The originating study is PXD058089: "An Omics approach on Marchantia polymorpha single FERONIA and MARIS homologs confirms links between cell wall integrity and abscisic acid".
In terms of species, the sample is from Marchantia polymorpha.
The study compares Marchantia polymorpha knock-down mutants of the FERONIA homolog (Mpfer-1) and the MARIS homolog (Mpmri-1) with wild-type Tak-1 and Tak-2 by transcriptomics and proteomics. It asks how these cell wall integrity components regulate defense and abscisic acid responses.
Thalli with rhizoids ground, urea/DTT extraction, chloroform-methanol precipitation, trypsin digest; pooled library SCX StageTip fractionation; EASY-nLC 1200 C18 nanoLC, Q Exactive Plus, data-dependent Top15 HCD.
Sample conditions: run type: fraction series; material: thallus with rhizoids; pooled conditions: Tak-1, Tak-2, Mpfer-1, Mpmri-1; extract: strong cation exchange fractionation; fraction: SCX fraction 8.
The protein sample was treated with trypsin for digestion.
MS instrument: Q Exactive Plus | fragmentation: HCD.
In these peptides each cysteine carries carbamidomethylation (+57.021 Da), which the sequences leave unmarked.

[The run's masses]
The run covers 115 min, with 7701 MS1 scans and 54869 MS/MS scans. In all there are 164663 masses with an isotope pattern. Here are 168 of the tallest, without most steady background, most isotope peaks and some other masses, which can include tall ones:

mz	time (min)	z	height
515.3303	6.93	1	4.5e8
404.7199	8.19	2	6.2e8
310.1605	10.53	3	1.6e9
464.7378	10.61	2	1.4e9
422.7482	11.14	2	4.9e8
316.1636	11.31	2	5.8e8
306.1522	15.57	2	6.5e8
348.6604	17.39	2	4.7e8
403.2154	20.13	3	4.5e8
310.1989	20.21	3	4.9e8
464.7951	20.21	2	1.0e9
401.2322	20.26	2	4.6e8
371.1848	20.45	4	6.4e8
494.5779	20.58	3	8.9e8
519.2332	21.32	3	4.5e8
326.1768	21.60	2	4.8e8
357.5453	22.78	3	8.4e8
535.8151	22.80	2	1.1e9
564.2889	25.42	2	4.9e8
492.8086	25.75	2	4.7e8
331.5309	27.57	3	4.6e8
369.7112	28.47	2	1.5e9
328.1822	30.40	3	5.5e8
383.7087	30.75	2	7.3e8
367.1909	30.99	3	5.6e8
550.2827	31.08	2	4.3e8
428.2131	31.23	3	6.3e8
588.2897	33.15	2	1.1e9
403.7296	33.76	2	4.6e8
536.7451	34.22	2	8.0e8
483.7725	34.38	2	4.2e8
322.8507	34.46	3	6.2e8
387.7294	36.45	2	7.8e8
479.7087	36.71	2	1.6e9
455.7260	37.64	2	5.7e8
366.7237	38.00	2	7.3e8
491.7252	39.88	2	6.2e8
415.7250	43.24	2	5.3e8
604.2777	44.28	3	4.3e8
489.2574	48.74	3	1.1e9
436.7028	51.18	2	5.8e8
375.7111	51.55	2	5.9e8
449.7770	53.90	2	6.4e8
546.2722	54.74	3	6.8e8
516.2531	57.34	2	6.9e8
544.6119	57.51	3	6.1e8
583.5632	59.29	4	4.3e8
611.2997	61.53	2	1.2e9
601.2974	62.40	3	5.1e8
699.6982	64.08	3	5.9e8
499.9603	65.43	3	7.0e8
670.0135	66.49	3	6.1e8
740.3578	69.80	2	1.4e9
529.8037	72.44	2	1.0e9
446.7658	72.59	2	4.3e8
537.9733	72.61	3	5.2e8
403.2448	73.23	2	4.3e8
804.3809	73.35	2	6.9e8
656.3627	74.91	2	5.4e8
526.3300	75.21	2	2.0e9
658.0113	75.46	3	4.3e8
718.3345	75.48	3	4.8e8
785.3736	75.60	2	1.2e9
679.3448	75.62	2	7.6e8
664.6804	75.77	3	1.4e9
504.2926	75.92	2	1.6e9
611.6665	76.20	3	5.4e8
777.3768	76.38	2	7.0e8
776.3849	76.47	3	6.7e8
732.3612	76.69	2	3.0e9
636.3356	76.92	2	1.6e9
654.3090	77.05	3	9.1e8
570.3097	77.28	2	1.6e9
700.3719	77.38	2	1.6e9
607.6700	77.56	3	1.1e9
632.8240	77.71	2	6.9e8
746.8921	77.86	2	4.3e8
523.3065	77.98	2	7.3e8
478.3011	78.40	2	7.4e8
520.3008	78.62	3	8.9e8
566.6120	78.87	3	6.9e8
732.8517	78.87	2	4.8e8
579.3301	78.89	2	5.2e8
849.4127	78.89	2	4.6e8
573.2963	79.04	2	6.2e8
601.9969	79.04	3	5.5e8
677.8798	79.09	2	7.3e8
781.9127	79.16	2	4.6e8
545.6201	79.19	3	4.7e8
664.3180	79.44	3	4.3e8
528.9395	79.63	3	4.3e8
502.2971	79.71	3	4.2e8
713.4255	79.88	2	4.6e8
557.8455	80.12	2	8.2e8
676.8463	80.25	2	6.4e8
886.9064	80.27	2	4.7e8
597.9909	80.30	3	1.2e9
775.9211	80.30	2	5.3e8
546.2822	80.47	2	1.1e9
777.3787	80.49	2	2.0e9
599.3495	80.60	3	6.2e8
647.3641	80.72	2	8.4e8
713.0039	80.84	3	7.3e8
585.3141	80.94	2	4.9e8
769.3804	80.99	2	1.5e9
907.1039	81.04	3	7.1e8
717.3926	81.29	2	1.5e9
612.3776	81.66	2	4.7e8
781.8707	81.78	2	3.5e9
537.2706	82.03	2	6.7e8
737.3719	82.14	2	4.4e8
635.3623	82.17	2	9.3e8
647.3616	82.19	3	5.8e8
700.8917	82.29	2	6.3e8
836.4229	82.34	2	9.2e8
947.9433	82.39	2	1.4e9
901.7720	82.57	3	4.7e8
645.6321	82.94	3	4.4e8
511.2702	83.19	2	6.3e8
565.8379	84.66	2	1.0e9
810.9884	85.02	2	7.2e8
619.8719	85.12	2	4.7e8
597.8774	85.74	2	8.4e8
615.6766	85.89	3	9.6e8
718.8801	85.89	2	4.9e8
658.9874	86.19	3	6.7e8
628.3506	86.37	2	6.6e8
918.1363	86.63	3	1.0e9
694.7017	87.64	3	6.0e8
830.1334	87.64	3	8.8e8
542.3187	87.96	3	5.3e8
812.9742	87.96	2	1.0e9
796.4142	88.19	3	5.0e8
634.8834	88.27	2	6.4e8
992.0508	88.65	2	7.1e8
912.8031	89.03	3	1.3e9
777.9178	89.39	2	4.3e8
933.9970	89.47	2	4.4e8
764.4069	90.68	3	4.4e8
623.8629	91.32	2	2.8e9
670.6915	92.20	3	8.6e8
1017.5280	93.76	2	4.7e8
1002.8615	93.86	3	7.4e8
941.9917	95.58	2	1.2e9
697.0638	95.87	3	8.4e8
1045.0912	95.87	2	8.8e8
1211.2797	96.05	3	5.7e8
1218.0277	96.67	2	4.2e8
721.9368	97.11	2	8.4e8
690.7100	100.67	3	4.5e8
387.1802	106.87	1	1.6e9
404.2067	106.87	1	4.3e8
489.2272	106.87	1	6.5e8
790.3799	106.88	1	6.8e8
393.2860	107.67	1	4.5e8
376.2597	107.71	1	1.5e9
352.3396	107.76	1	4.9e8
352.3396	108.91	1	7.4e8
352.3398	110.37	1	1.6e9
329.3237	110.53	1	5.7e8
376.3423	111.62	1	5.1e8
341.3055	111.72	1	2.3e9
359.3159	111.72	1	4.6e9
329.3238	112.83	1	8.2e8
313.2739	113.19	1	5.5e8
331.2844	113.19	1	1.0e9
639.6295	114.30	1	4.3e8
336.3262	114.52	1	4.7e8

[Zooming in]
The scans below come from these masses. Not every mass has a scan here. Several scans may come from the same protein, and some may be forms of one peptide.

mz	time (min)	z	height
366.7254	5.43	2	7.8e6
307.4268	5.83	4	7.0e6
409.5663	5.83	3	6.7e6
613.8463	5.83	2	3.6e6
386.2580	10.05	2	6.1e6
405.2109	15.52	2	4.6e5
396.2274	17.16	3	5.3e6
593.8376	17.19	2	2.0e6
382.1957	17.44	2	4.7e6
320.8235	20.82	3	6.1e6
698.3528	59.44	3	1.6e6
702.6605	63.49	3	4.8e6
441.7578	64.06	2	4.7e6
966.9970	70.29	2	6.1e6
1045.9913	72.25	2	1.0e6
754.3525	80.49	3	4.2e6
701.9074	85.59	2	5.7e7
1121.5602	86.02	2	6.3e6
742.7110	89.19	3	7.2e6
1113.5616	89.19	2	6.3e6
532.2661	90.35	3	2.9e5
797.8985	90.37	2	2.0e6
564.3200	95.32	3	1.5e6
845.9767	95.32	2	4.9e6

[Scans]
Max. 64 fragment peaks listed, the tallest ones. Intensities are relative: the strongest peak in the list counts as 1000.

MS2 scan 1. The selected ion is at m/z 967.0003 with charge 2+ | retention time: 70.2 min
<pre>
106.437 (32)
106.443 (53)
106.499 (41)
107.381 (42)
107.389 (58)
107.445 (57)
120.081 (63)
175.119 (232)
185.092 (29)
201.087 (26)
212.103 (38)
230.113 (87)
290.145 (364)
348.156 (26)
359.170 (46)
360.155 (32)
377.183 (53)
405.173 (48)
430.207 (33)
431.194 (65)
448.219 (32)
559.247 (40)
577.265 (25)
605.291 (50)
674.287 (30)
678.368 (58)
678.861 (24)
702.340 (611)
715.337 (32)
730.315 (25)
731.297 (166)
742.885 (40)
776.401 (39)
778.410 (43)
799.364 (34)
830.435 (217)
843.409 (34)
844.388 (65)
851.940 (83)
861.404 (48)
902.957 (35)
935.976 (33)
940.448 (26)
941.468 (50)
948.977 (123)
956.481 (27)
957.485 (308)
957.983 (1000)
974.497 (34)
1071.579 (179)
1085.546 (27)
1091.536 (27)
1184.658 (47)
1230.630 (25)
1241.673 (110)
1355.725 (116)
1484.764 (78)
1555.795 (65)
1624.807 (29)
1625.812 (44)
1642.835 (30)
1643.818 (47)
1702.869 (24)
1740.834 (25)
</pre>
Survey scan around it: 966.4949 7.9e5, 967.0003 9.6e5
Plausible peptides: {"QTFAENGLLQKPSLDDR selected as M+1": "99%"}
From: Thioredoxin domain-containing protein (AXG93_17s1020, A0A176VHX6)
Identified fragments: p-17(2+) at 957.983; y6 at 702.340; y2 at 290.145; p-18(2+) at 957.485; y1 at 175.119; y7 at 830.435; y9 at 1071.579; b7-17 at 731.297; y12 at 1355.725; y11 at 1241.673; b2 at 230.113; y15(2+) at 851.940; y13 at 1484.764; y14 at 1555.795; b8-17 at 844.388; b4-17 at 431.194; F immonium at 120.081; y12(2+) at 678.368; b3 at 377.183; y8-17 at 941.468; y5 at 605.291; y3 at 405.173; b8 at 861.404; y10 at 1184.658; b3-18 at 359.170; b15-17 at 1625.812; y14(2+) at 778.410; b5-18 at 559.247; y13(2+) at 742.885; b2-18 at 212.103; b8-18 at 843.409; b9 at 974.497; b4-18 at 430.207; b3-17 at 360.155; b4 at 448.219; b15 at 1642.835; b6-17 at 674.287; b15-18 at 1624.807; internal-PS at 185.092; b9-18 at 956.481; internal-FAE at 348.156; internal-AE at 201.087; b7-18 at 730.315; b16-17 at 1740.834; b5 at 577.265; b11 at 1230.630; y15 at 1702.869

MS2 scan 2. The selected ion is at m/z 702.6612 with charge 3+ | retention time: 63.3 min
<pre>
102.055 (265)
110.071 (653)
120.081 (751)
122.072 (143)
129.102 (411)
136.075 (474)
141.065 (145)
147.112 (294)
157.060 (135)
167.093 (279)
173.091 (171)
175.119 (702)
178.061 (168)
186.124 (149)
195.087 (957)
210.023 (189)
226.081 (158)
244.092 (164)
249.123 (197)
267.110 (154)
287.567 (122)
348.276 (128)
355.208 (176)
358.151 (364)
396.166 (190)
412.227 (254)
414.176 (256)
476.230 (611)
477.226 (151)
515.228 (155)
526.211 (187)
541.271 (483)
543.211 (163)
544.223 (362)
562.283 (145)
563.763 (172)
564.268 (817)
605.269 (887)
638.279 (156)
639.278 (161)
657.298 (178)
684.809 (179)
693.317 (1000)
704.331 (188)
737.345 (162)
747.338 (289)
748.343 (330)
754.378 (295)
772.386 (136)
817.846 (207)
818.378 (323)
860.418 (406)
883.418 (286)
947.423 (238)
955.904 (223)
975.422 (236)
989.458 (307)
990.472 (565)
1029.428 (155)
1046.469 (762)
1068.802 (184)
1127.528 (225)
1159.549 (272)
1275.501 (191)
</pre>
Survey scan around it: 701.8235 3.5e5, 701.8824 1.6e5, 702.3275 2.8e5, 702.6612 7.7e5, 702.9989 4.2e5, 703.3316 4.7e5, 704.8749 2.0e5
Plausible peptides: {"GGFNNVRDDAIENVEGPM[Oxidation]R": "99%"}
From: Rhodanese domain-containing protein (AXG93_4689s1200, A0A176WL94)
Identified fragments: b13-17(2+) at 693.317; y5 at 605.269; b10 at 1046.469; F immonium at 120.081; y1 at 175.119; y4 at 476.230; y5-64 at 541.271; b8 at 860.418; b4-18 at 358.151; y7 at 818.378; y7-64 at 754.378; b11 at 1159.549; E immonium at 102.055; y4-64 at 412.227; y8 at 947.423; b9 at 975.422; y6 at 704.331; y3-64 at 355.208; b10-17(2+) at 515.228; b10-17 at 1029.428

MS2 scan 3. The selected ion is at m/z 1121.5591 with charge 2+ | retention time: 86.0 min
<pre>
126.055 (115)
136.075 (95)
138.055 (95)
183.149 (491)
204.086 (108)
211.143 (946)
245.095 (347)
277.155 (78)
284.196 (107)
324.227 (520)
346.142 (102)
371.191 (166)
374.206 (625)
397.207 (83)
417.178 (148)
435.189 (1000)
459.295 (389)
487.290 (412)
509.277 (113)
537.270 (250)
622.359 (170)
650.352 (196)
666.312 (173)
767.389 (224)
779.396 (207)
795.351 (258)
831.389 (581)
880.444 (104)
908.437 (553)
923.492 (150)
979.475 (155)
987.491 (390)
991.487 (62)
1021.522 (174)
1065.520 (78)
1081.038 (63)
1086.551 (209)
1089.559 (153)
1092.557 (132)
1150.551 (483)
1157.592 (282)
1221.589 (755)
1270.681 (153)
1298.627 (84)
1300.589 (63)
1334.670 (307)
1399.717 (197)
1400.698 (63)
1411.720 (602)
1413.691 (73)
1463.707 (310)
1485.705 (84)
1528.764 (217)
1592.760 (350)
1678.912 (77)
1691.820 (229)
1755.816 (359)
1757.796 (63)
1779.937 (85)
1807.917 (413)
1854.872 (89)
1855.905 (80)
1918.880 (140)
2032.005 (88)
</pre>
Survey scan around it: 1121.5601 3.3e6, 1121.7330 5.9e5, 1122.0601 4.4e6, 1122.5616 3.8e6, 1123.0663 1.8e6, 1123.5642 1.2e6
Plausible peptides: {"LPLYYEEIAYRPGLEPM[Oxidation]TA": "99%"}
From: Proteasome subunit beta (AXG93_1772s1000, A0A176WGP5)
Identified fragments: y4 at 435.189; b2 at 211.143; y11 at 1221.589; internal-PLY at 374.206; b11 at 1411.720; y8 at 831.389; b7 at 908.437; b3 at 324.227; a2 at 183.149; y10 at 1150.551; b15 at 1807.917; b4 at 487.290; y9 at 987.491; a4 at 459.295; y15 at 1755.816; y14 at 1592.760; internal-PM[Oxidation] at 245.095; y13 at 1463.707; y12 at 1334.670; y11-64 at 1157.592; internal-PLYYEE at 795.351; internal-PLYY at 537.270; y15-64 at 1691.820; y8-64 at 767.389; y14-64 at 1528.764; y10-64 at 1086.551; b6 at 779.396; y13-64 at 1399.717; b5 at 650.352; b8 at 1021.522; internal-PLYYE at 666.312; a5 at 622.359; y4-64 at 371.191; p-64(2+) at 1089.559; y12-64 at 1270.681; y9-64 at 923.492; y4-18 at 417.178; y16 at 1918.880; b9 at 1092.557; a7 at 880.444; internal-PM[Oxidation]T at 346.142; Y immonium at 136.075; y16-64 at 1854.872; internal-PGLE at 397.207; internal-LY at 277.155

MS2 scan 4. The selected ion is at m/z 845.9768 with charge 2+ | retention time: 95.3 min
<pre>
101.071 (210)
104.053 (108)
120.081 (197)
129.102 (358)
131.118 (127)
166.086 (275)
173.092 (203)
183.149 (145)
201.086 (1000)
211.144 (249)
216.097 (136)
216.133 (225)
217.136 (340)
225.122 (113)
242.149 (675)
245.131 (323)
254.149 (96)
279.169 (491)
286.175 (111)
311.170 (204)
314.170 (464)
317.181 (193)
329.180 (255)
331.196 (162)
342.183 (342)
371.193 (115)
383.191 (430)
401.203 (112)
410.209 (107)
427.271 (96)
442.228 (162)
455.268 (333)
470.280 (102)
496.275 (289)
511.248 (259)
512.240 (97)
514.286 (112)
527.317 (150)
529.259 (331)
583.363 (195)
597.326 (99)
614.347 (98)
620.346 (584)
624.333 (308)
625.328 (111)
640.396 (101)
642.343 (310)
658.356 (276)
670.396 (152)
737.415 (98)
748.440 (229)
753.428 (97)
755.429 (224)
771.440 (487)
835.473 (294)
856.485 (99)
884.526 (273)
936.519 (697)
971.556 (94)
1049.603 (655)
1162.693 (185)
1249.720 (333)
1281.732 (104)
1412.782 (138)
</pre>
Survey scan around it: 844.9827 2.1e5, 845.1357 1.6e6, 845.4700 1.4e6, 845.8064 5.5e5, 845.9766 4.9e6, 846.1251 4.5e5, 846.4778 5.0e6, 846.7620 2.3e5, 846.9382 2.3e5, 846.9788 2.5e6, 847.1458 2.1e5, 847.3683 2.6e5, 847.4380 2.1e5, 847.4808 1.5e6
Plausible peptides: {"AEIQSLITSKPIMLF": "99%"}
From: Thioredoxin domain-containing protein (AXG93_17s1020, A0A176VHX6)
Identified fragments: b2 at 201.086; y8 at 936.519; internal-IQ at 242.149; y9 at 1049.603; y5 at 620.346; y2 at 279.169; b3 at 314.170; internal-PIM at 342.183; internal-IM-28 at 217.136; internal-PIML at 455.268; y11 at 1249.720; b5 at 529.259; internal-IM at 245.131; b6 at 642.343; b6-18 at 624.333; y7 at 835.473; y1 at 166.086; b5-18 at 511.248; internal-IQS at 329.180; internal-PI at 211.144; y6 at 748.440; internal-SK at 216.133; b7 at 755.429; Q immonium at 101.071; internal-IQS-18 at 311.170; a2 at 173.092; F immonium at 120.081; internal-TSK at 317.181; y10 at 1162.693; b4 at 442.228; internal-PI-28 at 183.149; b13 at 1412.782; internal-QS at 216.097; internal-EIQ at 371.193; a3 at 286.175; M immonium at 104.053; y3 at 410.209; b12 at 1281.732; internal-KPIM at 470.280; b7-18 at 737.415; a6 at 614.347

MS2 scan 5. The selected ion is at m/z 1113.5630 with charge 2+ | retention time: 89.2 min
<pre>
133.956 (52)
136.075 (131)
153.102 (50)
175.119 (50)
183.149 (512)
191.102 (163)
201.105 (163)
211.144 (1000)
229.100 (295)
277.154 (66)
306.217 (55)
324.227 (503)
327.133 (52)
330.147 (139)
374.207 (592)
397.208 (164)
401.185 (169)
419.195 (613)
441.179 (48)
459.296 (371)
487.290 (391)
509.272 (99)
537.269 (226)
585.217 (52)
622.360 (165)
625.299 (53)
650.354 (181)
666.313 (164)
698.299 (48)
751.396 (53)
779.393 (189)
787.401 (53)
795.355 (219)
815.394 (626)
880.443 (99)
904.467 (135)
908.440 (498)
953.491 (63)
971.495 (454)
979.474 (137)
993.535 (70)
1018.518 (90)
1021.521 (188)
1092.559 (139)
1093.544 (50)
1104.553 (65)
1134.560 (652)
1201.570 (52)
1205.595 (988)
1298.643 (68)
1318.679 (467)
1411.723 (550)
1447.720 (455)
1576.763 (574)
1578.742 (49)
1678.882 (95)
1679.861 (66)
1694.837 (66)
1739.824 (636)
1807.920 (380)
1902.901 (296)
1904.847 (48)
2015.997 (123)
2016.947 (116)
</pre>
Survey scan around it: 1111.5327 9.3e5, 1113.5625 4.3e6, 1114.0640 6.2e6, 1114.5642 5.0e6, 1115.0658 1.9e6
Against scan 3, this peptide measures about 15.99 Da lighter. The peaks in common include scan 3's b4, b5, b6, b7, b8, b9, b11 and b15. Shifted by that mass: scan 3's y4 to 419.195, y8 to 815.394, y9 to 971.495, y10 to 1134.560, y11 to 1205.595.
Plausible peptides: {"LPLYYEEIAYRPGLEPMTA": "99%"}
From: Proteasome subunit beta (AXG93_1772s1000, A0A176WGP5)
Identified fragments: b2 at 211.144; y11 at 1205.595; y10 at 1134.560; y15 at 1739.824; y8 at 815.394; y4 at 419.195; internal-PLY at 374.207; y14 at 1576.763; b11 at 1411.723; a2 at 183.149; b3 at 324.227; b7 at 908.440; y12 at 1318.679; y13 at 1447.720; y9 at 971.495; b4 at 487.290; b15 at 1807.920; a4 at 459.296; y16 at 1902.901; internal-PM at 229.100; internal-PLYY at 537.269; internal-PLYYEE at 795.355; b6 at 779.393; b8 at 1021.521; b5 at 650.354; y4-18 at 401.185; a5 at 622.360; internal-PGLE at 397.208; internal-PLYYE at 666.313; internal-PM-28 at 201.105; y2 at 191.102; internal-PMT at 330.147; b9 at 1092.559; b15(2+) at 904.467; Y immonium at 136.075; a7 at 880.443; b14 at 1678.882; b17(2+) at 1018.518; internal-LY at 277.154; p-18(2+) at 1104.553; y9-18 at 953.491; b3-18 at 306.217; a6 at 751.396; internal-PGLEPM at 625.299; internal-YY at 327.133; internal-YYEE at 585.217

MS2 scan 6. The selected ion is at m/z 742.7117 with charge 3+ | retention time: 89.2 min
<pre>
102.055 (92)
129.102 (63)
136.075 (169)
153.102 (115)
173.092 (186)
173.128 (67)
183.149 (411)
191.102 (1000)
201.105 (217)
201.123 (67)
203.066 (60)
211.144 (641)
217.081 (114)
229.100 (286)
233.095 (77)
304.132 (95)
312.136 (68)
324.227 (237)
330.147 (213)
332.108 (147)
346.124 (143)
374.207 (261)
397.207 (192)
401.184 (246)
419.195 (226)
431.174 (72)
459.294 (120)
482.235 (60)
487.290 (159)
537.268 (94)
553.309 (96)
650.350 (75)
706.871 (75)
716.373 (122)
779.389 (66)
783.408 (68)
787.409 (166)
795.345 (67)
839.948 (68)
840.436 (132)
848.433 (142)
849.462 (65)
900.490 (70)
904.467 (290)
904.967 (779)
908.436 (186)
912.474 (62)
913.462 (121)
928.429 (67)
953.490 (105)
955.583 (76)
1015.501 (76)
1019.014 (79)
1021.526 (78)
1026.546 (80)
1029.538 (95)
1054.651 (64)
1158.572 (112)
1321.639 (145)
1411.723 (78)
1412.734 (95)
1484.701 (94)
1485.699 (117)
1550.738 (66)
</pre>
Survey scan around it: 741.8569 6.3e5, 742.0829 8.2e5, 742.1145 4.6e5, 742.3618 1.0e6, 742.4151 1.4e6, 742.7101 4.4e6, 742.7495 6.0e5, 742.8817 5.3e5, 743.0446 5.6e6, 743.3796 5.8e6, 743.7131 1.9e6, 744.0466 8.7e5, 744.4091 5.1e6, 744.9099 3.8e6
Same neutral mass as scan 5, at another charge and at about the same time. Recurring here: scan 5's b5, b6, b7, b8, b11, b15(2+), y2 and y4.
Plausible peptides: {"LPLYYEEIAYRPGLEPMTA": "99%"}
From: Proteasome subunit beta (AXG93_1772s1000, A0A176WGP5)
Identified fragments: y2 at 191.102; b2 at 211.144; a2 at 183.149; b15(2+) at 904.467; internal-PM at 229.100; internal-PLY at 374.207; y4-18 at 401.184; b3 at 324.227; y4 at 419.195; internal-PM-28 at 201.105; internal-PMT at 330.147; internal-PGLE at 397.207; b7 at 908.436; y2-18 at 173.092; Y immonium at 136.075; b4 at 487.290; a4 at 459.294; y9-18 at 953.490; y3-18 at 304.132; b11 13C at 1412.734; internal-PLYY at 537.268; E immonium at 102.055; b11 at 1411.723; b8 at 1021.526; internal-MT at 233.095; b5 at 650.350; internal-PMT-18 at 312.136; b13(2+) at 783.408; b14(2+) at 839.948; b6 at 779.389

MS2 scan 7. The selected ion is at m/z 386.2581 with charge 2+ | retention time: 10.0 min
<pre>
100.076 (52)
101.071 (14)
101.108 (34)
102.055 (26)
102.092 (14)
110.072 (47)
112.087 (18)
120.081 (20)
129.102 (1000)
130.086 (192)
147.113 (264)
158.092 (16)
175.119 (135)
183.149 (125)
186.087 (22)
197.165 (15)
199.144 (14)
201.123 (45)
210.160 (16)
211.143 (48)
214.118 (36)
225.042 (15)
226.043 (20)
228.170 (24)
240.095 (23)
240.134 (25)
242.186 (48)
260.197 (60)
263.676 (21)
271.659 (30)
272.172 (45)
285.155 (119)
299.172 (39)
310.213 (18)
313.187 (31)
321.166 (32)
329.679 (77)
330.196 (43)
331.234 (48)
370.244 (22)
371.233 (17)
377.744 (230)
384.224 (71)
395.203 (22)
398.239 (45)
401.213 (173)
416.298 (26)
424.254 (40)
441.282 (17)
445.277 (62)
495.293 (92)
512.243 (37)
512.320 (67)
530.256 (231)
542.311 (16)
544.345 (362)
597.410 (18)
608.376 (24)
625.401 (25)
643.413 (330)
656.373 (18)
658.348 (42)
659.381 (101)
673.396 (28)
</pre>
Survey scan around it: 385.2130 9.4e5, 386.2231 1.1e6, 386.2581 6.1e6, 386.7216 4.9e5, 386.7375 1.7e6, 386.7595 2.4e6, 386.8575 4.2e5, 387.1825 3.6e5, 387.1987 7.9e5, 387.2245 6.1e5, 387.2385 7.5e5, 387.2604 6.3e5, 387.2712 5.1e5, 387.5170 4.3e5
Plausible peptides: {"KVVNALK": "99%"}
From: Thioredoxin domain-containing protein (AXG93_17s1020, A0A176VHX6)
Identified fragments: y1-18 at 129.102; y5 at 544.345; y6 at 643.413; y1 at 147.113; p-17(2+) at 377.744; y1-17 at 130.086; internal-VNA at 285.155; b5-17 at 495.293; internal-VVNA at 384.224; b5 at 512.320; y4 at 445.277; y2 at 260.197; y2-18 at 242.186; b2-17 at 211.143; y3 at 331.234; internal-VNAL at 398.239; b4-17 at 424.254; internal-NAL at 299.172; a1 at 101.108; internal-VVN at 313.187; b6 at 625.401; b6-17 at 608.376; b2 at 228.170; a6 at 597.410; b3-17 at 310.213; b4 at 441.282; b2-18 at 210.160

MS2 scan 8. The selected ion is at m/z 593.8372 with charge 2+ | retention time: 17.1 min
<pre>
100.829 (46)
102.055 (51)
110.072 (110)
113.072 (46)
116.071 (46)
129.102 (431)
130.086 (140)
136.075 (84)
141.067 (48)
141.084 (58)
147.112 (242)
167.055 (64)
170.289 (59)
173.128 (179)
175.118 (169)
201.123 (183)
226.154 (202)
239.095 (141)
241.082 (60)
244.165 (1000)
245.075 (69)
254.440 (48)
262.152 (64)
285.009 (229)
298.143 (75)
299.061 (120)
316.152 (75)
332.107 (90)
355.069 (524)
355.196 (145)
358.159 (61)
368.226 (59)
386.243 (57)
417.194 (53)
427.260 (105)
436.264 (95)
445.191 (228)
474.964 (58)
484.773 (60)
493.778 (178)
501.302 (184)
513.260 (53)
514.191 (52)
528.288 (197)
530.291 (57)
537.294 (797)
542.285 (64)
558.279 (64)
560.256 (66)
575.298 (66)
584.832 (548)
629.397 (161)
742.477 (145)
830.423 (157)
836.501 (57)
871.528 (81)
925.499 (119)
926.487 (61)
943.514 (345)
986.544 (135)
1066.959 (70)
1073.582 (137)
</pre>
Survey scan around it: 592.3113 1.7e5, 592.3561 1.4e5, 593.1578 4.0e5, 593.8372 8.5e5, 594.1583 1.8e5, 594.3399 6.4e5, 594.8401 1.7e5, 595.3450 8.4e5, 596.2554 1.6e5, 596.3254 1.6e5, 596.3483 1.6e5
Plausible peptides: {"LSDELKKEPK": "99%"}
From: H15 domain-containing protein (AXG93_1855s1010, A0A176VLP1)
Identified fragments: y2 at 244.165; y9(2+) at 537.294; p-18(2+) at 584.832; y1-18 at 129.102; b8 at 943.514; y1 at 147.112; b4 at 445.191; y2-18 at 226.154; y9-18(2+) at 528.288; y4 at 501.302; b2 at 201.123; a2 at 173.128; y8(2+) at 493.778; y5 at 629.397; y3-18 at 355.196; y6 at 742.477; y1-17 at 130.086; y9 at 1073.582; y8 at 986.544; b8-18 at 925.499; y7-18(2+) at 427.260; y7(2+) at 436.264; internal-SDE at 332.107; y7 at 871.528; b3 at 316.152; b3-18 at 298.143; internal-DE at 245.075; b5 at 558.279; b8-17 at 926.487; internal-DEL at 358.159; y8-18(2+) at 484.773; a4 at 417.194; E immonium at 102.055

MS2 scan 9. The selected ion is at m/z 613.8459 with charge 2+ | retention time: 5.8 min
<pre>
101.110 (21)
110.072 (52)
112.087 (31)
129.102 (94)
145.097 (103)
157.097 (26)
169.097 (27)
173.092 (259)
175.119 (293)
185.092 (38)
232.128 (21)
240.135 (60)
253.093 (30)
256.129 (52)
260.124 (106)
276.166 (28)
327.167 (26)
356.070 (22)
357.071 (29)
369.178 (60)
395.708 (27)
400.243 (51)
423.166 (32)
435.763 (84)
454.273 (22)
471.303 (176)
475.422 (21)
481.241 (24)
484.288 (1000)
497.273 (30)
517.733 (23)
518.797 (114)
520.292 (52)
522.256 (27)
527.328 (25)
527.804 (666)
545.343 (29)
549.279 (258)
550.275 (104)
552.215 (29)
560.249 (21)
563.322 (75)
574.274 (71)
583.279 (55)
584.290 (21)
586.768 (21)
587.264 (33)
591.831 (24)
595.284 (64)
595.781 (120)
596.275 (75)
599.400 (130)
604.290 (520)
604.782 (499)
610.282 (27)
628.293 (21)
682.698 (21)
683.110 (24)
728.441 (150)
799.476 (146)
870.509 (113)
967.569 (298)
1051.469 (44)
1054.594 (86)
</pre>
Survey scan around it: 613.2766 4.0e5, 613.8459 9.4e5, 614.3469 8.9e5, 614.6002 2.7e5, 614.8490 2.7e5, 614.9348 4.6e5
Plausible peptides: {"TASPAAEKPAKR": "99%"}
From: H15 domain-containing protein (AXG93_1855s1010, A0A176VLP1)
Identified fragments: y9(2+) at 484.288; y10(2+) at 527.804; y9 at 967.569; y1 at 175.119; b2 at 173.092; y4 at 471.303; y6 at 728.441; y7 at 799.476; y5 at 599.400; y10-18(2+) at 518.797; y8 at 870.509; b3 at 260.124; a2 at 145.097; y10 at 1054.594; y8(2+) at 435.763; y11(2+) at 563.322; internal-PAAE at 369.178; internal-PAA at 240.135; internal-ASP at 256.129; y7(2+) at 400.243; internal-SP at 185.092; R-17 immonium at 112.087; internal-PAAEK at 497.273; internal-PA at 169.097; b7-18 at 610.282; internal-ASPA at 327.167; internal-SP-28 at 157.097; b6-18 at 481.241; y4-17 at 454.273; a3 at 232.128; b7 at 628.293

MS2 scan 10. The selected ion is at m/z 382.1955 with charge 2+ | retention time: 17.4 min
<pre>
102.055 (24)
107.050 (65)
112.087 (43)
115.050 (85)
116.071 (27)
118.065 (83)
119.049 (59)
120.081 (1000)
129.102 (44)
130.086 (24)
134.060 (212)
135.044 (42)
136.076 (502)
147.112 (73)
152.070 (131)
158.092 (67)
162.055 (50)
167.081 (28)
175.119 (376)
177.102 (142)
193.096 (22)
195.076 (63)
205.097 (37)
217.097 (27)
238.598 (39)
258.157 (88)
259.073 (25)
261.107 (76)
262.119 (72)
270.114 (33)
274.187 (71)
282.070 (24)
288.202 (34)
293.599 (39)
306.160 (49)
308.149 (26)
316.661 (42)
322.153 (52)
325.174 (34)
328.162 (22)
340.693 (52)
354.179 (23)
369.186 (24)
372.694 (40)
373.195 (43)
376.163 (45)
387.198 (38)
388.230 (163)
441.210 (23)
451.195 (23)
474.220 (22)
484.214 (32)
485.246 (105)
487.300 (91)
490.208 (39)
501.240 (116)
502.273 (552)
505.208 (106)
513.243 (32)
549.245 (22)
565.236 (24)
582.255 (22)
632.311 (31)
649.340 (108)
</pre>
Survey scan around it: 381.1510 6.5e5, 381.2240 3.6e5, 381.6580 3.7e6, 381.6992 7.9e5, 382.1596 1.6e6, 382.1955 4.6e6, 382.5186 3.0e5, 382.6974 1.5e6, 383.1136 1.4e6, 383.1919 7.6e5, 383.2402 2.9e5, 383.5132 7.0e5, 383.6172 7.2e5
Plausible peptides: {"GGFNNVR": "99%"}
From: Rhodanese domain-containing protein (AXG93_4689s1200, A0A176WL94)
Identified fragments: F immonium at 120.081; y4 at 502.273; y1 at 175.119; y3 at 388.230; internal-GF-28 at 177.102; y5 at 649.340; y4-17 at 485.246; b2 at 115.050; b3 at 262.119; y2 at 274.187; y1-17 at 158.092; b4 at 376.163; R-17 immonium at 112.087; p-18(2+) at 373.195; y5-17(2+) at 316.661; b5 at 490.208; internal-GF at 205.097; y5(2+) at 325.174; y5-17 at 632.311; internal-NNV at 328.162

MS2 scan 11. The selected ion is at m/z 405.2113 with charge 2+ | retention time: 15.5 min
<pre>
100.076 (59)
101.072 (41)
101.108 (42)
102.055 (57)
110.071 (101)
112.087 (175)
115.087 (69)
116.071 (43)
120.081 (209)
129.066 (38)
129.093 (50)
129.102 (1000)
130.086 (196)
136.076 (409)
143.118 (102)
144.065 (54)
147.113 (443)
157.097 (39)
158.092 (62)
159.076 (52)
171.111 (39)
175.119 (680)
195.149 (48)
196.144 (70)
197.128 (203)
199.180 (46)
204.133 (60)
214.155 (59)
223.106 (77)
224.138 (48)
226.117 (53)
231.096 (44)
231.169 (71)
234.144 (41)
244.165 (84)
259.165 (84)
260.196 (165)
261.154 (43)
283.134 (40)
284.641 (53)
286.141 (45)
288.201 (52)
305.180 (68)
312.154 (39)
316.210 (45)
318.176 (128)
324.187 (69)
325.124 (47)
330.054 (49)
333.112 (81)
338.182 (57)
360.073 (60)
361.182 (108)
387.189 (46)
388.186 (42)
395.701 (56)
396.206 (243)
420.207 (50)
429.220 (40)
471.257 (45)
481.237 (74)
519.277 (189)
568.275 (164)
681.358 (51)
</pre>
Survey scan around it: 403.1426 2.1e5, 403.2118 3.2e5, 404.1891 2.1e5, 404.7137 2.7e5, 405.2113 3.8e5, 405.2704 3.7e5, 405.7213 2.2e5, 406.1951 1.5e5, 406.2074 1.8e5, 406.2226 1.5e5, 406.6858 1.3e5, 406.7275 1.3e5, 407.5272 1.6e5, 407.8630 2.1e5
Plausible peptides: {"QLSYGNK": "99%"}
From: Proteasome subunit beta (AXG93_1772s1000, A0A176WGP5)
Identified fragments: y1-18 at 129.102; y1 at 147.113; Y immonium at 136.076; p-18(2+) at 396.206; y1-17 at 130.086; y5 at 568.275; y3 at 318.176; y4 at 481.237; a2 at 214.155; y5(2+) at 284.641; y6 at 681.358; b2-18 at 224.138; y2 at 261.154; K immonium at 101.108; a1 at 101.072; b3-17 at 312.154

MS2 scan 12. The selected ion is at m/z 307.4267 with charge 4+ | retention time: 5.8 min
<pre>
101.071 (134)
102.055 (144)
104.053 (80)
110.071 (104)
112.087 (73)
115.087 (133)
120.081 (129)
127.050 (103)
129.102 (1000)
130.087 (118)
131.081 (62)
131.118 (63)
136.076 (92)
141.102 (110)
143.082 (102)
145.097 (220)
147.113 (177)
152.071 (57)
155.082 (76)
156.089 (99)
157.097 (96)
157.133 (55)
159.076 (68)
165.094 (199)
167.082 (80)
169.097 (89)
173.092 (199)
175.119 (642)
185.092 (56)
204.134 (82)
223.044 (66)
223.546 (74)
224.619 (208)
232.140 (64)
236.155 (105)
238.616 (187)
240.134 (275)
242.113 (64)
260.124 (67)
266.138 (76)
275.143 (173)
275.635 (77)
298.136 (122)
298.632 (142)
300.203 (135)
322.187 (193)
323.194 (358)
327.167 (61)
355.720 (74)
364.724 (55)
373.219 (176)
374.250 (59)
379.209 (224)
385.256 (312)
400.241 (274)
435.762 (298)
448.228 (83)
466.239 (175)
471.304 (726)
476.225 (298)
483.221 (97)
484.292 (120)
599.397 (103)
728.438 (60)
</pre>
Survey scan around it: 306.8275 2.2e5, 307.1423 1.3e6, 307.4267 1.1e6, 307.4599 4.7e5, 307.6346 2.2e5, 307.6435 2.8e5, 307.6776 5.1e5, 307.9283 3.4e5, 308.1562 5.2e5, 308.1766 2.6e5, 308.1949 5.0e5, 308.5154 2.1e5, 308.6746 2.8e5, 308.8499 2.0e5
The same neutral mass as scan 9, in a different charge state and at about the same time. Recurring here: that scan's b3, y1, y4, y5, y6, y7(2+), y8(2+) and y9(2+).
Plausible peptides: {"TASPAAEKPAKR": "99%"}
From: H15 domain-containing protein (AXG93_1855s1010, A0A176VLP1)
Identified fragments: y4 at 471.304; y1 at 175.119; y9(3+) at 323.194; y8(2+) at 435.762; internal-PAA at 240.134; y7(2+) at 400.241; a2 at 145.097; b2 at 173.092; E immonium at 102.055; y5(2+) at 300.203; y9(2+) at 484.292; y4(2+) at 236.155; y5 at 599.397; b2-18 at 155.082; y6-18(2+) at 355.720; R-17 immonium at 112.087; b3 at 260.124; b3-18 at 242.113; internal-ASPA at 327.167; y6 at 728.438; y3 at 374.250; y6(2+) at 364.724

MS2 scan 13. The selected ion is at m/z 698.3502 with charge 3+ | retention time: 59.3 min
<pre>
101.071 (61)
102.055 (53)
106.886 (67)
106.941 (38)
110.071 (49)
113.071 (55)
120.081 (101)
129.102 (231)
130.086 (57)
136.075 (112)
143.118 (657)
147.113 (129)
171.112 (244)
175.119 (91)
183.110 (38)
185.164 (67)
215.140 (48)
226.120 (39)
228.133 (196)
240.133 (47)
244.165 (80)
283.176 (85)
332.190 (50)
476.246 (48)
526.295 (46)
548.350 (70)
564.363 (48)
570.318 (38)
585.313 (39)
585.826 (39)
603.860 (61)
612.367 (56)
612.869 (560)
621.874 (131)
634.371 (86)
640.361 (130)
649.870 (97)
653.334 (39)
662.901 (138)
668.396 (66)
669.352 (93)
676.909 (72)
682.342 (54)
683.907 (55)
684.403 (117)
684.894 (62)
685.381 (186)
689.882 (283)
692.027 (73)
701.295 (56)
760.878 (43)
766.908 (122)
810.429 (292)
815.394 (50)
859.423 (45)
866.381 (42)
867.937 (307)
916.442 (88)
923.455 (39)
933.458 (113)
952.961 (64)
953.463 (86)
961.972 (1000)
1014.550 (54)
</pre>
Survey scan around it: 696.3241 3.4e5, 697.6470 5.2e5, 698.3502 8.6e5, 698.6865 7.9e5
Plausible peptides: {"AVGMDSYAQRPVQTLSGGQK": "99%"}
From: ABC transporter domain-containing protein (Mp_1g02590, A0AAF6AKS3)
Identified fragments: y18(2+) at 961.972; a2 at 143.118; y16(2+) at 867.937; y15(2+) at 810.429; b2 at 171.112; y1-18 at 129.102; b3 at 228.133; y13(2+) at 685.381; y1 at 147.113; y14(2+) at 766.908; y17(2+) at 933.458; Y immonium at 136.075; y12(2+) at 649.870; y18-17(2+) at 953.463; y18-18(2+) at 952.961; Q immonium at 101.071; y1-17 at 130.086; y10 at 1014.550; y3 at 332.190; y5 at 476.246; internal-TL at 215.140; y16-17(2+) at 859.423; y11(2+) at 585.826

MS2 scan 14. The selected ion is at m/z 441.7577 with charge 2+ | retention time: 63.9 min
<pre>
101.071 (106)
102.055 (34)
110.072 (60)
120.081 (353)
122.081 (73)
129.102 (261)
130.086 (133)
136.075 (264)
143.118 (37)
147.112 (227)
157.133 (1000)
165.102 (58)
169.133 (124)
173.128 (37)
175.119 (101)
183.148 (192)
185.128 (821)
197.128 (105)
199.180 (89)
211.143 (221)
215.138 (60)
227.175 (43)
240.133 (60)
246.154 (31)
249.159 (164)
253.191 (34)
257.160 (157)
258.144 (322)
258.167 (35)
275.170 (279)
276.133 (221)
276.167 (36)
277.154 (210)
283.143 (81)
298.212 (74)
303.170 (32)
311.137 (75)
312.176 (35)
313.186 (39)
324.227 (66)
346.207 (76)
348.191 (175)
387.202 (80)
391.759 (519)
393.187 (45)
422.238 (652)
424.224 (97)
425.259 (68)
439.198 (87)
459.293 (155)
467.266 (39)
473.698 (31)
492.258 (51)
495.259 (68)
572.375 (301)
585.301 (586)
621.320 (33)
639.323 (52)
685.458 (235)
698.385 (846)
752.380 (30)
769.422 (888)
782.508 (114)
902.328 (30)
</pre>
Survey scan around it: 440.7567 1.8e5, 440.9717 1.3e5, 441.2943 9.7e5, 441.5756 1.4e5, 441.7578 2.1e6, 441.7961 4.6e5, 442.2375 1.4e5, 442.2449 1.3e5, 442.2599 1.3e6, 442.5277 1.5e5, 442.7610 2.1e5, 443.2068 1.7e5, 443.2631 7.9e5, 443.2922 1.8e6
Plausible peptides: {"IALYFQK": "99%"}
From: Rhodanese domain-containing protein (AXG93_4689s1200, A0A176WL94)
Identified fragments: a2 at 157.133; y6 at 769.422; y5 at 698.385; b2 at 185.128; y3 at 422.238; y4 at 585.301; F immonium at 120.081; y2-17 at 258.144; y2 at 275.170; Y immonium at 136.075; y1-18 at 129.102; y1 at 147.112; internal-FQ at 276.133; internal-LY at 277.154; internal-ALY at 348.191; internal-LY-28 at 249.159; y2-18 at 257.160; y1-17 at 130.086; Q immonium at 101.071; internal-LYF at 424.224; internal-YFQ at 439.198; internal-YF-28 at 283.143; internal-YF at 311.137; b3 at 298.212; internal-ALYF at 495.259

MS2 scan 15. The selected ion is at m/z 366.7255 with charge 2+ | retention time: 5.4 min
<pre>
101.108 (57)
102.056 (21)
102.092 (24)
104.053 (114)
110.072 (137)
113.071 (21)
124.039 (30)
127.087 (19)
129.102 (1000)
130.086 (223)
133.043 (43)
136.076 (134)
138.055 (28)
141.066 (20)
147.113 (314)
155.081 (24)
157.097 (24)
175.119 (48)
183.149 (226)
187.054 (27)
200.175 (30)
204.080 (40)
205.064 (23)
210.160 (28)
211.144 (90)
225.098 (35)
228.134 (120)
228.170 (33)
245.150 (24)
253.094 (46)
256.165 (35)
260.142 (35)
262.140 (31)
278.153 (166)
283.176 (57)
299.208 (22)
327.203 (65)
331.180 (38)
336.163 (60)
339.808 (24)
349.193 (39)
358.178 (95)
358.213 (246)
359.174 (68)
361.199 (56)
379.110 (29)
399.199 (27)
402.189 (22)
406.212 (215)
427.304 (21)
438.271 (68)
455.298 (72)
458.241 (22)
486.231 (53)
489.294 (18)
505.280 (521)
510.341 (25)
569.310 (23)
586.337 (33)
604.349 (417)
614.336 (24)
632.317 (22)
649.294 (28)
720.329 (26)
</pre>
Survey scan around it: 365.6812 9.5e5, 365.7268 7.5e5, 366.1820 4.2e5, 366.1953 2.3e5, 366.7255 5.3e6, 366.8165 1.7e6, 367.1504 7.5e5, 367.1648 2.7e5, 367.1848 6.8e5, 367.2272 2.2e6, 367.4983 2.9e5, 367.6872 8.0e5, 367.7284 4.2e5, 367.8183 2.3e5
Plausible peptides: {"KVVGAMK": "99%"}
From: Thioredoxin domain-containing protein (AXG93_17s1020, A0A176VHX6)
Identified fragments: y1-18 at 129.102; y5 at 505.280; y6 at 604.349; y1 at 147.113; p-17(2+) at 358.213; y1-17 at 130.086; y4 at 406.212; y2 at 278.153; internal-VGA at 228.134; M immonium at 104.053; b2-17 at 211.144; b5 at 455.298; internal-VGAM at 359.174; b5-17 at 438.271; internal-VVGA at 327.203; a1 at 101.108; y3 at 349.193; y3-18 at 331.180; y2-18 at 260.142; internal-VVG at 256.165; b6 at 586.337; b2 at 228.170; a2 at 200.175; b2-18 at 210.160; internal-VG at 157.097; b6-17 at 569.310; a5 at 427.304

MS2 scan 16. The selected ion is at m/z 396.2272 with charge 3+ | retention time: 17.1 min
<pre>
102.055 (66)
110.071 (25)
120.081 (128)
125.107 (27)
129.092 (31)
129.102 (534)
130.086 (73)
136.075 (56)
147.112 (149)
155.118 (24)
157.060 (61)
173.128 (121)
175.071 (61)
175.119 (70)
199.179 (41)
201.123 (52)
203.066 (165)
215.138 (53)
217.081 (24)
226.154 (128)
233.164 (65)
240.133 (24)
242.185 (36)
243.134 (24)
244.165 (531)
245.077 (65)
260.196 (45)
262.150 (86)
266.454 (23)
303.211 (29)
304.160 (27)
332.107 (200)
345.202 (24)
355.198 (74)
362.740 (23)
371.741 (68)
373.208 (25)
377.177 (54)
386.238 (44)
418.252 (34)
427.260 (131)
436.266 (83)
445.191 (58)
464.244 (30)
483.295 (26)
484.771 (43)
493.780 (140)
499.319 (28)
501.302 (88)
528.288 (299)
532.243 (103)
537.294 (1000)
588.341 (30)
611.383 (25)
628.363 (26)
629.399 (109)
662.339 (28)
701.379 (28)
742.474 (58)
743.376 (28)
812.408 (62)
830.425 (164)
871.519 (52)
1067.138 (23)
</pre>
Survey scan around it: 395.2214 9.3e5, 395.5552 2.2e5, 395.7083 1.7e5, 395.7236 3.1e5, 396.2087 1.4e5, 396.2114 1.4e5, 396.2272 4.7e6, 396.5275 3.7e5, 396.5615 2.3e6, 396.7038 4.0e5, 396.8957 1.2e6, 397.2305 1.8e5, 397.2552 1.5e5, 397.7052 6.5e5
The same neutral mass as scan 8, in a different charge state and at about the same time. Recurring here: scan 8's y2, y4, y5, y6, y7, y7(2+), y8(2+) and y9(2+).
Plausible peptides: {"LSDELKKEPK": "99%"}
From: H15 domain-containing protein (AXG93_1855s1010, A0A176VLP1)
Identified fragments: y9(2+) at 537.294; y1-18 at 129.102; y2 at 244.165; y9-18(2+) at 528.288; internal-SDE at 332.107; internal-SD at 203.066; y1 at 147.112; y8(2+) at 493.780; y7-18(2+) at 427.260; y2-18 at 226.154; a2 at 173.128; y5 at 629.399; y4 at 501.302; y7(2+) at 436.266; y3-18 at 355.198; y1-17 at 130.086; y6(2+) at 371.741; E immonium at 102.055; internal-DE at 245.077; internal-SD-28 at 175.071; y6 at 742.474; b4 at 445.191; internal-EL-28 at 215.138; b2 at 201.123; y7 at 871.519; internal-KKE at 386.238; y8-18(2+) at 484.771; internal-LK at 242.185; internal-ELKK at 499.319; y4-18 at 483.295; y5-18 at 611.383; y3 at 373.208; internal-EL at 243.134; internal-DE-28 at 217.081; y6-18(2+) at 362.740

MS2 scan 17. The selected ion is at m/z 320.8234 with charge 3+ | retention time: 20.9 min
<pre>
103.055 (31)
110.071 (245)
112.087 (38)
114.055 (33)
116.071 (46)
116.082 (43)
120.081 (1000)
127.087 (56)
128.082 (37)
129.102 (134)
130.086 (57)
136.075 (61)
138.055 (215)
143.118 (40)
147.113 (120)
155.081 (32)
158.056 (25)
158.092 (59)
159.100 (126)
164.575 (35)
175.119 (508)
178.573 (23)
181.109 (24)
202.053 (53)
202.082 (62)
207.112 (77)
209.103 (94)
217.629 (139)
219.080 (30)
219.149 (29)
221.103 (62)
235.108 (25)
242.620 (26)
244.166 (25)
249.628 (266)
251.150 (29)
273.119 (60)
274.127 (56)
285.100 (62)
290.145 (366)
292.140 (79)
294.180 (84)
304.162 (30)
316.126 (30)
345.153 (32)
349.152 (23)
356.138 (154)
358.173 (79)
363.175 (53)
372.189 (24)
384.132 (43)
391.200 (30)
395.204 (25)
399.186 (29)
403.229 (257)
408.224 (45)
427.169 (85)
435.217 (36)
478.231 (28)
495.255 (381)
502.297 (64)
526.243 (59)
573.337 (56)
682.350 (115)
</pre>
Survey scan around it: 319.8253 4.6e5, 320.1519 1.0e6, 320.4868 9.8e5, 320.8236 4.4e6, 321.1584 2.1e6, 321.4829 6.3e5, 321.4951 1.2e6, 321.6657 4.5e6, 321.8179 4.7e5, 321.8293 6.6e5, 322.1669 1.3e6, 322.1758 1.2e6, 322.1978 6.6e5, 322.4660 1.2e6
Plausible peptides: no reliable match

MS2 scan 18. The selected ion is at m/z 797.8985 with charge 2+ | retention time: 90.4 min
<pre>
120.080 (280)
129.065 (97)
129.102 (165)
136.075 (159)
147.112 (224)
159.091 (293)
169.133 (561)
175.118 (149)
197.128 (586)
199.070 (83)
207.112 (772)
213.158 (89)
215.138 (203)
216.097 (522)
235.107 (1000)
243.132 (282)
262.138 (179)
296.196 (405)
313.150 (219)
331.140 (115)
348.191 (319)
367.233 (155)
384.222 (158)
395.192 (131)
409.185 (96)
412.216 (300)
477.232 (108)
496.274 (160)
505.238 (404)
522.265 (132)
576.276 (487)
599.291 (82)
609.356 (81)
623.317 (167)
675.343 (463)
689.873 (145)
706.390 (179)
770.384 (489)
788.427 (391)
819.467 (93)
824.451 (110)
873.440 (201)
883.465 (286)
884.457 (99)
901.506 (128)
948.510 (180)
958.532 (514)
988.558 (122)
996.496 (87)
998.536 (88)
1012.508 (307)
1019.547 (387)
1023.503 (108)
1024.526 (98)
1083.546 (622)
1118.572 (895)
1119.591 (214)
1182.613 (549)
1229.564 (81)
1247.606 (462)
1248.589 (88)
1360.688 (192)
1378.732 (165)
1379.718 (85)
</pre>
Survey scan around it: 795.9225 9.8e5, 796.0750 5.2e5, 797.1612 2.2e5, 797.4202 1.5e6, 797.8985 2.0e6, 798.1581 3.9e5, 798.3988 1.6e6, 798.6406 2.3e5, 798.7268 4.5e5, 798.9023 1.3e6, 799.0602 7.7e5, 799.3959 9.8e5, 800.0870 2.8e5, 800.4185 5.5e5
Plausible peptides: {"SFLECGLIVAGWDK": "99%"}
From: Proteasome subunit beta (AXG93_1772s1000, A0A176WGP5)
Identified fragments: b2 at 235.107; y10 at 1118.572; a2 at 207.112; y9 at 958.532; y5 at 576.276; y6 at 675.343; y11 at 1247.606; y4 at 505.238; y7 at 788.427; b3 at 348.191; W immonium at 159.091; internal-LE at 243.132; F immonium at 120.080; y1 at 147.112; internal-LE-28 at 215.138; y12 at 1360.688; y2 at 262.138; y1-18 at 129.102; y8 at 901.506; internal-CGL at 331.140; b4 at 477.232; internal-AG at 129.065; internal-IV at 213.158

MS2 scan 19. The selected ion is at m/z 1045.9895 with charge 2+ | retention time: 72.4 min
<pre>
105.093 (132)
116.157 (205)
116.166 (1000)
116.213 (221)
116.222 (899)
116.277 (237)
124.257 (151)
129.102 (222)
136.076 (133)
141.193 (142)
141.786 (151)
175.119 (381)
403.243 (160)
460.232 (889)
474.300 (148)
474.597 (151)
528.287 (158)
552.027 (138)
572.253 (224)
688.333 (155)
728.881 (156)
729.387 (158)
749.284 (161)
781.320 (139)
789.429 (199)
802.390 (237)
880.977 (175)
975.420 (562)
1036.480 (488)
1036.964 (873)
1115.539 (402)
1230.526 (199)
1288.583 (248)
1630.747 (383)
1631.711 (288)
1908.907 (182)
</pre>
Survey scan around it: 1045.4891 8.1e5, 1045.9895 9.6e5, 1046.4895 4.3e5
Plausible peptides: {"GGFNNVRDDAIENVEGPMR selected as M+1": "90%"}
From: Rhodanese domain-containing protein (AXG93_4689s1200, A0A176WL94)
Identified fragments: y4 at 460.232; p-17(2+) at 1036.964; b9 at 975.420; p-18(2+) at 1036.480; y10 at 1115.539; b15 at 1630.747; y1 at 175.119; b12 at 1288.583; y7 at 802.390; b6-17 at 572.253; y6 at 688.333

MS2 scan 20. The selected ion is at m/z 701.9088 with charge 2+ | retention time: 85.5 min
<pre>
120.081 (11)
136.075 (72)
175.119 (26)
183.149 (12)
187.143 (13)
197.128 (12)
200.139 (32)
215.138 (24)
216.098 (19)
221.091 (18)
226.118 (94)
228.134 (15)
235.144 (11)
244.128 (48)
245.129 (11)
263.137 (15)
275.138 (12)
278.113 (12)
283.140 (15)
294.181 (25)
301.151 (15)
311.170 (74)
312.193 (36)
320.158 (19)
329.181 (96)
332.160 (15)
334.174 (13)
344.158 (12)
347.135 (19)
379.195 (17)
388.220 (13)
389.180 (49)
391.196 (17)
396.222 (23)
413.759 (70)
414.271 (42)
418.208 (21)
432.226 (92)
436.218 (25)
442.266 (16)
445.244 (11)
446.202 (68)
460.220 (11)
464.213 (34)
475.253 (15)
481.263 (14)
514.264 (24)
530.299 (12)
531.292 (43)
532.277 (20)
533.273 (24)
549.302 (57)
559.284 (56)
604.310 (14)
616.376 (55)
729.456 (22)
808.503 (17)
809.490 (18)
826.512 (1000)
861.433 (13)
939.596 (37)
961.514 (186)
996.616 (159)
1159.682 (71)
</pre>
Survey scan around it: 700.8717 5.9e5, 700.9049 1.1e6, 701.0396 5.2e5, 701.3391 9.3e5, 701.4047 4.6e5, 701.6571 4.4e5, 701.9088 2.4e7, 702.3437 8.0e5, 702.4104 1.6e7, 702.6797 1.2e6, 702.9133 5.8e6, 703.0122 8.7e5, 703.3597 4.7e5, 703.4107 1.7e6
Plausible peptides: {"GSVYGIPLGGTILR": "99%"}
From: Proteasome subunit beta (AXG93_1772s1000, A0A176WGP5)
Identified fragments: y8 at 826.512; y10 at 996.616; internal-LGGT at 329.181; b3-18 at 226.118; Y immonium at 136.075; y11 at 1159.682; y8(2+) at 413.759; b5-18 at 446.202; b6-18 at 559.284; y6 at 616.376; b4-18 at 389.180; b3 at 244.128; y9 at 939.596; b5 at 464.213; y1 at 175.119; a5 at 436.218; internal-TI at 215.138; y7 at 729.456; internal-GGT at 216.098; internal-VYG at 320.158; internal-YG at 221.091; y8-17 at 809.490; y8-18 at 808.503; internal-LGG at 228.134; internal-VY at 263.137; internal-YGI at 334.174; internal-TI-28 at 187.143; internal-TI-18 at 197.128; internal-VY-28 at 235.144

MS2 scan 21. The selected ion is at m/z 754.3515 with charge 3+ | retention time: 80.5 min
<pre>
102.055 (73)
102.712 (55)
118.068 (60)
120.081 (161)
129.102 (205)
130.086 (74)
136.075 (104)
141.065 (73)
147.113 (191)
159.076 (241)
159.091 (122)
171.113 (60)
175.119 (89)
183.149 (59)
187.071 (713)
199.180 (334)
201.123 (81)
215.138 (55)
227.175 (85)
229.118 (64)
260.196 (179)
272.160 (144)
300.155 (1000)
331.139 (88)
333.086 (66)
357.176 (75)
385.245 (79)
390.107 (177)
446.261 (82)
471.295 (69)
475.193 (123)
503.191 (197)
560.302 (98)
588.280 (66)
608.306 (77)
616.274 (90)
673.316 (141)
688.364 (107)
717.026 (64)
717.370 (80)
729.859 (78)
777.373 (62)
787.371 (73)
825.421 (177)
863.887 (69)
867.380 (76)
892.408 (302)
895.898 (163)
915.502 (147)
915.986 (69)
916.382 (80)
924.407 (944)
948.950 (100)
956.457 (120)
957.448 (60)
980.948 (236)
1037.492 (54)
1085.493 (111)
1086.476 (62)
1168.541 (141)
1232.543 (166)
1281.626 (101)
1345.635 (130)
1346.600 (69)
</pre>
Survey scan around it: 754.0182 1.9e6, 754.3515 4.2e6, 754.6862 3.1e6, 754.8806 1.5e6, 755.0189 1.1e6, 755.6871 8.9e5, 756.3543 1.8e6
Plausible peptides: {"GELIGGCDIIM[Oxidation]EMHQNGELK selected as M+1": "98%"}
From: Thioredoxin domain-containing protein (AXG93_17s1020, A0A176VHX6)
Identified fragments: b3 at 300.155; y16(2+) at 924.407; b2 at 187.071; internal-LI-28 at 199.180; y16-64(2+) at 892.408; a2 at 159.076; y17(2+) at 980.948; y1-18 at 129.102; y1 at 147.113; y2 at 260.196; y7 at 825.421; internal-GGCD at 390.107; y10 at 1232.543; y15(2+) at 895.898; a3 at 272.160; y11(2+) at 673.316; y10-64 at 1168.541; y11 at 1345.635; y8 at 956.457; y9 at 1085.493; y6 at 688.364; y11-64 at 1281.626; y17-64(2+) at 948.950; y5 at 560.302; internal-LI at 227.175; y4 at 446.261; internal-DI-28 at 201.123; y12(2+) at 729.859; y14(2+) at 867.380; y1-17 at 130.086; E immonium at 102.055; y13(2+) at 787.371; internal-GCD at 333.086; internal-DI at 229.118; internal-IG at 171.113; y18(2+) at 1037.492

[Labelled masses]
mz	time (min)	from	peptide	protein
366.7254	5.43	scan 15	KVVGAMK	Thioredoxin domain-containing protein (A0A176VHX6)
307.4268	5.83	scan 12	TASPAAEKPAKR	H15 domain-containing protein (A0A176VLP1)
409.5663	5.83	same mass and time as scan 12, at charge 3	TASPAAEKPAKR	H15 domain-containing protein (A0A176VLP1)
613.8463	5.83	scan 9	TASPAAEKPAKR	H15 domain-containing protein (A0A176VLP1)
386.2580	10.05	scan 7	KVVNALK	Thioredoxin domain-containing protein (A0A176VHX6)
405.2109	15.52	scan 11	QLSYGNK	Proteasome subunit beta (A0A176WGP5)
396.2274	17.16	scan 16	LSDELKKEPK	H15 domain-containing protein (A0A176VLP1)
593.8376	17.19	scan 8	LSDELKKEPK	H15 domain-containing protein (A0A176VLP1)
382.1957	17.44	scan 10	GGFNNVR	Rhodanese domain-containing protein (A0A176WL94)
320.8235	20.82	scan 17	no label	-
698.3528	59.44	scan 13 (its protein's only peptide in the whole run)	AVGMDSYAQRPVQTLSGGQK	ABC transporter domain-containing protein (A0AAF6AKS3) (rests on one peptide)
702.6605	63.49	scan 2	GGFNNVRDDAIENVEGPM[Oxidation]R	Rhodanese domain-containing protein (A0A176WL94)
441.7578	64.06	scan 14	IALYFQK	Rhodanese domain-containing protein (A0A176WL94)
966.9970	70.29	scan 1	QTFAENGLLQKPSLDDR selected as M+1	Thioredoxin domain-containing protein (A0A176VHX6)
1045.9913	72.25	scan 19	GGFNNVRDDAIENVEGPMR selected as M+1	Rhodanese domain-containing protein (A0A176WL94)
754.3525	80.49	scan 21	GELIGGCDIIM[Oxidation]EMHQNGELK selected as M+1	Thioredoxin domain-containing protein (A0A176VHX6)
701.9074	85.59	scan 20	GSVYGIPLGGTILR	Proteasome subunit beta (A0A176WGP5)
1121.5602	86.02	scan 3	LPLYYEEIAYRPGLEPM[Oxidation]TA	Proteasome subunit beta (A0A176WGP5)
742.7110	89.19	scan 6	LPLYYEEIAYRPGLEPMTA	Proteasome subunit beta (A0A176WGP5)
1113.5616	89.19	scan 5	LPLYYEEIAYRPGLEPMTA	Proteasome subunit beta (A0A176WGP5)
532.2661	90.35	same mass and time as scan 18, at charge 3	SFLECGLIVAGWDK	Proteasome subunit beta (A0A176WGP5)
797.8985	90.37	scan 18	SFLECGLIVAGWDK	Proteasome subunit beta (A0A176WGP5)
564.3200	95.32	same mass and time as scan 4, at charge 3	AEIQSLITSKPIMLF	Thioredoxin domain-containing protein (A0A176VHX6)
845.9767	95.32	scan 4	AEIQSLITSKPIMLF	Thioredoxin domain-containing protein (A0A176VHX6)

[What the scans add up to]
- Scans 1, 4, 7, 15 and 21: 5 peptides of Thioredoxin domain-containing protein (AXG93_17s1020, A0A176VHX6). These scans cover residues 162-176, 324-330, 367-403 and 431-437 of its 498 residues.
- Scans 2, 10, 14 and 19: 3 peptides of Rhodanese domain-containing protein (AXG93_4689s1200, A0A176WL94). These scans cover residues 204-222 and 238-244 of its 261 residues.
- Scans 3, 5, 6, 11, 18 and 20: 4 peptides of Proteasome subunit beta (AXG93_1772s1000, A0A176WGP5). These scans cover residues 101-121, 125-138 and 210-228 of its 228 residues.
- Scans 8, 9, 12 and 16: 2 peptides of H15 domain-containing protein (AXG93_1855s1010, A0A176VLP1). These scans cover residues 124-133 and 219-230 of its 299 residues.